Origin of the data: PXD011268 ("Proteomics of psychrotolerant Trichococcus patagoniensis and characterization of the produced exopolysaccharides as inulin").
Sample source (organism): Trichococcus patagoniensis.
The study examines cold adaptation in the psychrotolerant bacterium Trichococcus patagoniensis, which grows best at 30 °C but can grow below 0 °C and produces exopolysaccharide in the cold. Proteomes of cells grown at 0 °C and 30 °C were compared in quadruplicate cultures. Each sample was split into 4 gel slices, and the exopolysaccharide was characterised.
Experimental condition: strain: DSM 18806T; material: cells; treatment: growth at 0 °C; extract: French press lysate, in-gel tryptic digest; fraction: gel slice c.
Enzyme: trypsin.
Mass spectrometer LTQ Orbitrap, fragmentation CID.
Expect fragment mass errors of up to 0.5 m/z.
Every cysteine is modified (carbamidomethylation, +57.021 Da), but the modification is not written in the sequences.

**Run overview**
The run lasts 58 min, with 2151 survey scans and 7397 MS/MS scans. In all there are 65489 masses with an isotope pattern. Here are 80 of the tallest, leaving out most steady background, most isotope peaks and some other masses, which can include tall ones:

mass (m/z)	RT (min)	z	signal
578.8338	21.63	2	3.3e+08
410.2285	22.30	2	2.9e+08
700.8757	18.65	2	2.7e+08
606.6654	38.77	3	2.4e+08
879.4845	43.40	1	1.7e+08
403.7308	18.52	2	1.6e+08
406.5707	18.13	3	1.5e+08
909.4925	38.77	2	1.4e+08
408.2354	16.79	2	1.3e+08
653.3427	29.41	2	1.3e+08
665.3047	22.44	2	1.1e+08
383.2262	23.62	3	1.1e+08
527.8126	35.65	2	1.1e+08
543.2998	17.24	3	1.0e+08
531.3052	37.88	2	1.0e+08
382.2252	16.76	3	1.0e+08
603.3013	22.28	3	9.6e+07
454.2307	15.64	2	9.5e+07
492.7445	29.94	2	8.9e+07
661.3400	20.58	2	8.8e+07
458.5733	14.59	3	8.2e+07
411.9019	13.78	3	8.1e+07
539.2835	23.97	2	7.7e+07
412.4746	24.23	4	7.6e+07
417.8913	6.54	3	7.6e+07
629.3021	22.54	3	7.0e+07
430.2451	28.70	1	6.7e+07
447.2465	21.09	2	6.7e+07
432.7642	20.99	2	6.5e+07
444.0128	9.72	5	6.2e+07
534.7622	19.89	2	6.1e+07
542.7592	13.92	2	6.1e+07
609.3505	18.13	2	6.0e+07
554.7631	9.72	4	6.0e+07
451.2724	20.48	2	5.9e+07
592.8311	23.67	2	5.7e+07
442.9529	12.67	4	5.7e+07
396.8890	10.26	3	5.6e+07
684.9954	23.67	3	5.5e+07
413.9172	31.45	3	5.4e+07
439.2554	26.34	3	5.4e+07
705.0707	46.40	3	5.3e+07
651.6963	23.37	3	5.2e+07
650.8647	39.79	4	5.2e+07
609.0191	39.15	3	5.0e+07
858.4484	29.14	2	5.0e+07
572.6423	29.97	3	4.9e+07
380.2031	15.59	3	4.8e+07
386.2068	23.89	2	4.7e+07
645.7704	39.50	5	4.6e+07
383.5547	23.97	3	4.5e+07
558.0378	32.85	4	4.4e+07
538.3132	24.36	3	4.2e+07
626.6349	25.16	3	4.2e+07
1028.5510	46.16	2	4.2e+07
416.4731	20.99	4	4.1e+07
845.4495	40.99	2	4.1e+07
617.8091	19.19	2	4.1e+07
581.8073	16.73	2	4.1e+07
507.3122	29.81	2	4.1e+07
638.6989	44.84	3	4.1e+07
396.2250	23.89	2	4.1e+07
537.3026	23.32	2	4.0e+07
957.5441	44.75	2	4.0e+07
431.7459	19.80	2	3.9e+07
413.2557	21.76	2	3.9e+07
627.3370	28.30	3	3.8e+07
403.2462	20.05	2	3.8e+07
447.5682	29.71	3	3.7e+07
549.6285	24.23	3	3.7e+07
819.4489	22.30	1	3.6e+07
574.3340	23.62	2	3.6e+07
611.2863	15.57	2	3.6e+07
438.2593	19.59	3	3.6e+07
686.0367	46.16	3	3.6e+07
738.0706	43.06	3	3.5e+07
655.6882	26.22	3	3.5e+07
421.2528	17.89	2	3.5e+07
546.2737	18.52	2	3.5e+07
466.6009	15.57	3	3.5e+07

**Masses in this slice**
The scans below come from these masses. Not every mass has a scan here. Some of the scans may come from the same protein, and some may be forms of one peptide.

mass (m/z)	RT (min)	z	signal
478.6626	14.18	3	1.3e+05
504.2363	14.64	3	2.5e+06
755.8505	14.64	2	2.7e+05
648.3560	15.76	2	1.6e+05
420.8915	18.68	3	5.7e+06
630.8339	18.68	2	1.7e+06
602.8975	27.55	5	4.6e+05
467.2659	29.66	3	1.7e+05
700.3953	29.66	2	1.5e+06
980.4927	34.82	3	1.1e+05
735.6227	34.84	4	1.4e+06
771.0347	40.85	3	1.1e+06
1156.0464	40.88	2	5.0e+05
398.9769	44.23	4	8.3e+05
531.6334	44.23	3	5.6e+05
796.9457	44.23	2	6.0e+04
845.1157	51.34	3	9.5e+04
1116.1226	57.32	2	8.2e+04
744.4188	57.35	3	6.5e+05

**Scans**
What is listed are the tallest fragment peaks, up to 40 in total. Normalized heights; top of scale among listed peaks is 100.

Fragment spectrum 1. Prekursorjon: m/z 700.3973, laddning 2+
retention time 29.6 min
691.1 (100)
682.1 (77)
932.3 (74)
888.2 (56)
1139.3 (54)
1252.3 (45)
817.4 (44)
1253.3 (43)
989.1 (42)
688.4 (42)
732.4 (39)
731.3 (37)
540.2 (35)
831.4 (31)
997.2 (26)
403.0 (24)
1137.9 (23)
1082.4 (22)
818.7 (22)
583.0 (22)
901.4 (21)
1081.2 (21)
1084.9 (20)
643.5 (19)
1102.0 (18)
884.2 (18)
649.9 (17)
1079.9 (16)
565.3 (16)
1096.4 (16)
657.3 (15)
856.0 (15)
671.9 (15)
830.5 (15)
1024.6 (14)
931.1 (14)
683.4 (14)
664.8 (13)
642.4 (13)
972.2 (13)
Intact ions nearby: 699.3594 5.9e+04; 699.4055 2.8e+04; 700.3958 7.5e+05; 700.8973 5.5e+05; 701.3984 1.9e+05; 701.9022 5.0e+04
Assignment: LAILTAEGDIQQK
How sure: 99%
Runners-up: nothing close
Protein: Glucokinase (C8U37_10717, A0A2T5ILJ1)
Peak identities:
mz,ion
403.0,y3
688.4,y6
817.4,y7
888.2,y8
989.1,y9
643.5,y12^2+
583.0,b6
884.2,b9
997.2,b10
972.2,y9-NH3
691.1,p-H2O^2+

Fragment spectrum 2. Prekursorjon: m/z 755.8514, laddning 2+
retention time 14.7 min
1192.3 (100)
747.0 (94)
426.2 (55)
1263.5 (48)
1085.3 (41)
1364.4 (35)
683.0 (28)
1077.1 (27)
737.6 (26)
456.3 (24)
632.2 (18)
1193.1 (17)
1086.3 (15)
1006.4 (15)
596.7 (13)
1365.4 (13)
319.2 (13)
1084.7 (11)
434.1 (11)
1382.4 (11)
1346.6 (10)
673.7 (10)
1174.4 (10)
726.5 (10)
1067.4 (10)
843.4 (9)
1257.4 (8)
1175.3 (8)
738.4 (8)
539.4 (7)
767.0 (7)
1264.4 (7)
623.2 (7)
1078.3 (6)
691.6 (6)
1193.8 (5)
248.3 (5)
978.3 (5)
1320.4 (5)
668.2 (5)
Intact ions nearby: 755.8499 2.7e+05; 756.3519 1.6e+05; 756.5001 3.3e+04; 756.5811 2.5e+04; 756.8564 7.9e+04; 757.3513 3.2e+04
Assignment: RPGDVGTCYADATK
How sure: 99%
Runners-up: nothing close
Protein: UDP-glucose 4-epimerase (C8U37_102143, A0A2T5IQG9)
Peak identities:
mz,ion
248.3,y2
319.2,y3
434.1,y4
668.2,y6
1085.3,y10
1257.4,y12
426.2,b4
843.4,b8
1006.4,b9
539.4,b10^2+
1192.3,b11
596.7,b11^2+
1263.5,b12
632.2,b12^2+
1364.4,b13
456.3,y8-H2O^2+
1067.4,y10-H2O
1174.4,b11-H2O
623.2,b12-H2O^2+
1346.6,b13-H2O
978.3,a9
683.0,b13^2+ or b7
747.0,p-H2O^2+
1086.3,y10 isotope
1264.4,b12 isotope
1365.4,b13 isotope

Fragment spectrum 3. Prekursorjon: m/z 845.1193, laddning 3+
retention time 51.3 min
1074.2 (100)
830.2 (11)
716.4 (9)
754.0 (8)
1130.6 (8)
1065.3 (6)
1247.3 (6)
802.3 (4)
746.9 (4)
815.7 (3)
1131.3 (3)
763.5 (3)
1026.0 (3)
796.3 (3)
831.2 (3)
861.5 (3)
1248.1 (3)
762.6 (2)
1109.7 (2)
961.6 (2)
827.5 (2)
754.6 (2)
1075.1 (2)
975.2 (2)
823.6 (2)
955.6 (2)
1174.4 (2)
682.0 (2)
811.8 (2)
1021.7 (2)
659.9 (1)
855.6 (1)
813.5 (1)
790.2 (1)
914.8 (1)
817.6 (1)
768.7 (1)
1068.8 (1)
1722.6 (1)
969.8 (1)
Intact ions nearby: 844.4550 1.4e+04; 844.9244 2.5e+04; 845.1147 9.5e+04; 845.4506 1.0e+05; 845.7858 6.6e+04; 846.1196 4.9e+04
Assignment: WSIPTNINDEGTHIVPDIIASIK
How sure: 90%
Runners-up: nothing close
Protein: Glucokinase (C8U37_10717, A0A2T5ILJ1)
Peak identities:
mz,ion
746.9,y14^2+
861.5,y16^2+
1026.0,y19^2+
1074.2,y20^2+
716.4,y20^3+
1130.6,y21^2+
754.0,y21^3+
830.2,b15-H2O^2+

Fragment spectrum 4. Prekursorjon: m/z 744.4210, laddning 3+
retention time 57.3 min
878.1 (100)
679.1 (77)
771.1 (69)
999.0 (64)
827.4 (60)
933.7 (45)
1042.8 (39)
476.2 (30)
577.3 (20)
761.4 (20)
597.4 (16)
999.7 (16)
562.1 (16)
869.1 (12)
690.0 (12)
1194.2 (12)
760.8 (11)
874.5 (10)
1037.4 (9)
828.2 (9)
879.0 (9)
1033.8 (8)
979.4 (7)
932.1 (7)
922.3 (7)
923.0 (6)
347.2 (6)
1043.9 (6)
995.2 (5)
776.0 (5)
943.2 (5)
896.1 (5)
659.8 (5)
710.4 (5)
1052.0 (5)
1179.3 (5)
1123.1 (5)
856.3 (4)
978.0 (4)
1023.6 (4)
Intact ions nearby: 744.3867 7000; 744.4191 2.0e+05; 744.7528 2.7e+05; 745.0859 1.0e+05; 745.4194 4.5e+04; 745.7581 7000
Assignment: LAALGNDAGIVGAAYLALTEISK
How sure: 99%
Runners-up: nothing close
Protein: Glucokinase (C8U37_10717, A0A2T5ILJ1)
Peak identities:
mz,ion
347.2,y3
476.2,y4
577.3,y5
690.0,y6
761.4,y7
874.5,y8
1037.4,y9
932.1,y19^2+
562.1,b13^2+
679.1,b15^2+
771.1,b17^2+
828.2,b18^2+
943.2,b20^2+
999.7,b21^2+
1042.8,b22^2+
856.3,y8-H2O
923.0,y19-H2O^2+
979.4,y20-H2O^2+

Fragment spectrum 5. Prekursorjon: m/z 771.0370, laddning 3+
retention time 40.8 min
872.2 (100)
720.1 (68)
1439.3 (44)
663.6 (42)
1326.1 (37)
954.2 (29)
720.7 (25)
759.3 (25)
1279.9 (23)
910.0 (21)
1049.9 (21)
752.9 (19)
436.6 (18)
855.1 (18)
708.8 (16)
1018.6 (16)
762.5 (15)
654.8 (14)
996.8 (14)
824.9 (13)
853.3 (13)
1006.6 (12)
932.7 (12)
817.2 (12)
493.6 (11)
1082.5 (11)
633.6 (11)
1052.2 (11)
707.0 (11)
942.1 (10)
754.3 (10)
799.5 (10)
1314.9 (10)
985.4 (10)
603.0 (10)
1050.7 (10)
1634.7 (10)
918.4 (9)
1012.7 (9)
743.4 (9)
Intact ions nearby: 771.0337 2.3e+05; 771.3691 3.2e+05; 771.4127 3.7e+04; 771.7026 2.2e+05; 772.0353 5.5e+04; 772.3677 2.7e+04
Assignment: FGIECTFVDQELPEEEIQK
How sure: 90%
Runners-up: nothing close
Protein: O-acetylhomoserine (Thiol)-lyase (C8U37_101176, A0A2T5IR78)
Peak identities:
mz,ion
872.2,y7
436.6,y7^2+
985.4,y8
853.3,y14^2+
932.7,y15^2+
1082.5,y18^2+
855.1,b7
954.2,b8
1326.1,b11
663.6,b11^2+
1439.3,b12
720.1,b12^2+
1018.6,b17^2+
654.8,b11-H2O^2+

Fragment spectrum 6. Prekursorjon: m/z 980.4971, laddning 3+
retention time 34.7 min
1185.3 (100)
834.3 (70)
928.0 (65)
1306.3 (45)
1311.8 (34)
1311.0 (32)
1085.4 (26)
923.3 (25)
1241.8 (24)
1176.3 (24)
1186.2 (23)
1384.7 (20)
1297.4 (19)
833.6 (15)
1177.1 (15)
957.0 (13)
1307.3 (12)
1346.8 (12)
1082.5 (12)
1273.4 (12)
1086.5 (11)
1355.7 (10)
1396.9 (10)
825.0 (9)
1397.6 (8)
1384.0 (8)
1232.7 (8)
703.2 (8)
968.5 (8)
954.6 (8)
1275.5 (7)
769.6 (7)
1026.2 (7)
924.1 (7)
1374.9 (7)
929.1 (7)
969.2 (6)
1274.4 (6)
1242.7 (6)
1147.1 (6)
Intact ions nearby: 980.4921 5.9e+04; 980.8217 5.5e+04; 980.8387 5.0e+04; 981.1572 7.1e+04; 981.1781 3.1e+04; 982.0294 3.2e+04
Assignment: ATGVEIPYTIIDRRPGDVGTCYADATK
How sure: 90%
Runners-up: nothing close
Protein: UDP-glucose 4-epimerase (C8U37_102143, A0A2T5IQG9)
Peak identities:
mz,ion
1085.4,y10
834.3,y15^2+
1185.3,y21^2+
1241.8,y22^2+
1306.3,y23^2+
1355.7,y24^2+
923.3,y25^3+
957.0,y26^3+
928.0,b17^2+
1311.0,b24^2+
1397.6,b26^2+
825.0,y15-H2O^2+
1176.3,y21-H2O^2+
1232.7,y22-H2O^2+
1297.4,y23-H2O^2+
968.5,y9-H2O or b18-H2O^2+
1346.8,b25^2+ or y24-H2O^2+
1086.5,y10 isotope

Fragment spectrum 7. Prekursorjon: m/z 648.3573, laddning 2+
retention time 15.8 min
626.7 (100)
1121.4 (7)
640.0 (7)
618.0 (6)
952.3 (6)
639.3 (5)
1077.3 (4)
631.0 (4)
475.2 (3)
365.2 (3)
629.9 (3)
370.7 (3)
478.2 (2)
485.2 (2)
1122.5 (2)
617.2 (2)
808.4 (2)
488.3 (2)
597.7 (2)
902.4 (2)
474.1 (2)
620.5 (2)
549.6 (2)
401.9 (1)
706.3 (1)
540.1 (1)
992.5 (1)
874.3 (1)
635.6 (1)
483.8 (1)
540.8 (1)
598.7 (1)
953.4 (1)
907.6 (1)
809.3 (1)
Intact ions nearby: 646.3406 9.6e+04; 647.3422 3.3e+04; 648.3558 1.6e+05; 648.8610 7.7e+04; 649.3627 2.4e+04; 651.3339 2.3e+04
Assignment: TPQPVREAIER
How sure: 99%
Runners-up: nothing close
Protein: Glucokinase (C8U37_10717, A0A2T5ILJ1)
Peak identities:
mz,ion
488.3,y4
617.2,y5
485.2,y8^2+
597.7,y10^2+
808.4,b7
992.5,b9
1121.4,b10
639.3,p-H2O^2+
809.3,b7 isotope
1122.5,b10 isotope

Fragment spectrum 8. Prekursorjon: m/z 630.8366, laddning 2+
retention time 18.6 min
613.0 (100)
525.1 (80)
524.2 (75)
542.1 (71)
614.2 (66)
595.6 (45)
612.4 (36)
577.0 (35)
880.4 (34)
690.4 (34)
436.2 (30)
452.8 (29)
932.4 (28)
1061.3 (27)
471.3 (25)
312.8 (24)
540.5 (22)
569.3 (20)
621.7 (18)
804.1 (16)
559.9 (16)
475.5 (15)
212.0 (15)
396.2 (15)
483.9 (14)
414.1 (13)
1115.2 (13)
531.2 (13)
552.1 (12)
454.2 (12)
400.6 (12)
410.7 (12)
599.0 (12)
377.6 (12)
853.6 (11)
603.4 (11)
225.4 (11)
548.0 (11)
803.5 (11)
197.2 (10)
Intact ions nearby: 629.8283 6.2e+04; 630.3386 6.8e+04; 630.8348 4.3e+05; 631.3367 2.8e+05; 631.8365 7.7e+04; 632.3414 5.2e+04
Assignment: AKEELGWTAQK
How sure: 90%
Runners-up: nothing close
Protein: UDP-glucose 4-epimerase (C8U37_102143, A0A2T5IQG9)
Peak identities:
mz,ion
690.4,y6
803.5,y7
932.4,y8
1061.3,y9
531.2,y9^2+
595.6,y10^2+
621.7,p-H2O^2+

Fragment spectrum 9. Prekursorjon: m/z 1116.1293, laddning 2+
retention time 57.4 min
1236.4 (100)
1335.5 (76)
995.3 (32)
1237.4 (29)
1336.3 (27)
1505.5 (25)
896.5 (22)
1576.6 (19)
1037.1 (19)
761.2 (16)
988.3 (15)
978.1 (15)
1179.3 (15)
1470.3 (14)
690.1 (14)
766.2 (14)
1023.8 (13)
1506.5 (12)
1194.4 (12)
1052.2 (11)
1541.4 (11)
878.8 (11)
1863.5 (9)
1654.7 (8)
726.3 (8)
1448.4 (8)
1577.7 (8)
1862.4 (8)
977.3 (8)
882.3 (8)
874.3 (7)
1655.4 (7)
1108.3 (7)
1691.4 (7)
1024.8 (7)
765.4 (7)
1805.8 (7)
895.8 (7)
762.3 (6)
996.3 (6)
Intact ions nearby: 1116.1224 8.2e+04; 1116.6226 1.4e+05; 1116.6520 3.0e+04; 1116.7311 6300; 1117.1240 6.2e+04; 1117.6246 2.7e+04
The same neutral mass as scan 4, at another charge and at about the same time. The peaks in common include that scan's y6, y7, y8 and y9.
Assignment: LAALGNDAGIVGAAYLALTEISK
How sure: 99%
Runners-up: nothing close
Protein: Glucokinase (C8U37_10717, A0A2T5ILJ1)
Peak identities:
mz,ion
690.1,y6
761.2,y7
874.3,y8
1037.1,y9
1108.3,y10
1179.3,y11
1236.4,y12
1335.5,y13
1448.4,y14
1505.5,y15
1576.6,y16
1805.8,y18
988.3,y20^2+
1023.8,y21^2+
726.3,b8
896.5,b10
995.3,b11
1052.2,b12
1194.4,b14
1470.3,b16
1541.4,b17
1654.7,b18
765.4,b9-H2O
766.2,b9-NH3
977.3,b11-H2O
978.1,b11-NH3
762.3,y7 isotope
996.3,b11 isotope
1237.4,y12 isotope
1336.3,y13 isotope
1506.5,y15 isotope
1577.7,y16 isotope

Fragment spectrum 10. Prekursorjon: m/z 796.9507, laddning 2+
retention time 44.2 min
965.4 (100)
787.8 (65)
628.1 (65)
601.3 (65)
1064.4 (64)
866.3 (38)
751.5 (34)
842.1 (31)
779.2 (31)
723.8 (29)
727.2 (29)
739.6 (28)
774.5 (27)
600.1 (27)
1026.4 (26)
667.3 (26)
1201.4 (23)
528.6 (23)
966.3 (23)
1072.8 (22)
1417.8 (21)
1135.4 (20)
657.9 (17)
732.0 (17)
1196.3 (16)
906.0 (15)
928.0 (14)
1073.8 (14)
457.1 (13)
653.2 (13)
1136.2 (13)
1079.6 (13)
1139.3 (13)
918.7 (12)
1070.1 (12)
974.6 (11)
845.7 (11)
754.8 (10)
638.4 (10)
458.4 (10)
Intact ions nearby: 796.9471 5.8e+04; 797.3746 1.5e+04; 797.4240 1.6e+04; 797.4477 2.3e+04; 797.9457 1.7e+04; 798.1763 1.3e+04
Assignment: DYIHVVDLALGHIK
How sure: 98%
Runners-up: nothing close
Protein: UDP-glucose 4-epimerase (C8U37_102143, A0A2T5IQG9)
Peak identities:
mz,ion
638.4,y6
751.5,y7
866.3,y8
965.4,y9
1064.4,y10
1201.4,y11
601.3,y11^2+
657.9,y12^2+
739.6,y13^2+
628.1,b5
727.2,b6
842.1,b7
1026.4,b9
1139.3,b10
1196.3,b11
667.3,b12^2+
723.8,b13^2+
600.1,a5
787.8,p-H2O^2+
966.3,y9 isotope

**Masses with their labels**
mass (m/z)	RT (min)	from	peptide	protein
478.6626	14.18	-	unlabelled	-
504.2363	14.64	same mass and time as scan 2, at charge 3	RPGDVGTCYADATK	UDP-glucose 4-epimerase (A0A2T5IQG9)
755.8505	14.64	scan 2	RPGDVGTCYADATK	UDP-glucose 4-epimerase (A0A2T5IQG9)
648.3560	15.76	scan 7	TPQPVREAIER	Glucokinase (A0A2T5ILJ1)
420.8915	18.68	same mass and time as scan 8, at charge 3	AKEELGWTAQK	UDP-glucose 4-epimerase (A0A2T5IQG9)
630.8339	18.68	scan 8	AKEELGWTAQK	UDP-glucose 4-epimerase (A0A2T5IQG9)
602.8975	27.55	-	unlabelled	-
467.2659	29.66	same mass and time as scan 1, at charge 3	LAILTAEGDIQQK	Glucokinase (A0A2T5ILJ1)
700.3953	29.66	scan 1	LAILTAEGDIQQK	Glucokinase (A0A2T5ILJ1)
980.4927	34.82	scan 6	ATGVEIPYTIIDRRPGDVGTCYADATK	UDP-glucose 4-epimerase (A0A2T5IQG9)
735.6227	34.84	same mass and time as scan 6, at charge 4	ATGVEIPYTIIDRRPGDVGTCYADATK	UDP-glucose 4-epimerase (A0A2T5IQG9)
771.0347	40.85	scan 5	FGIECTFVDQELPEEEIQK	O-acetylhomoserine (Thiol)-lyase (A0A2T5IR78)
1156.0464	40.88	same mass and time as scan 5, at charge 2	FGIECTFVDQELPEEEIQK	O-acetylhomoserine (Thiol)-lyase (A0A2T5IR78)
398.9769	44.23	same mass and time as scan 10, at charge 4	DYIHVVDLALGHIK	UDP-glucose 4-epimerase (A0A2T5IQG9)
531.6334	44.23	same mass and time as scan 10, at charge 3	DYIHVVDLALGHIK	UDP-glucose 4-epimerase (A0A2T5IQG9)
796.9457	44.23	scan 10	DYIHVVDLALGHIK	UDP-glucose 4-epimerase (A0A2T5IQG9)
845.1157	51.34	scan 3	WSIPTNINDEGTHIVPDIIASIK	Glucokinase (A0A2T5ILJ1)
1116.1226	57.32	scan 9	LAALGNDAGIVGAAYLALTEISK	Glucokinase (A0A2T5ILJ1)
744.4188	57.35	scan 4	LAALGNDAGIVGAAYLALTEISK	Glucokinase (A0A2T5ILJ1)

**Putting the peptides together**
- Scans 1, 3, 4, 7 and 9: 4 peptides of Glucokinase (C8U37_10717, A0A2T5ILJ1). These scans cover residues 17-52, 93-103 and 300-322 of its 322 residues.
- Scans 2, 6, 8 and 10: 4 peptides of UDP-glucose 4-epimerase (C8U37_102143, A0A2T5IQG9). These scans cover residues 231-244 and 278-315 of its 337 residues.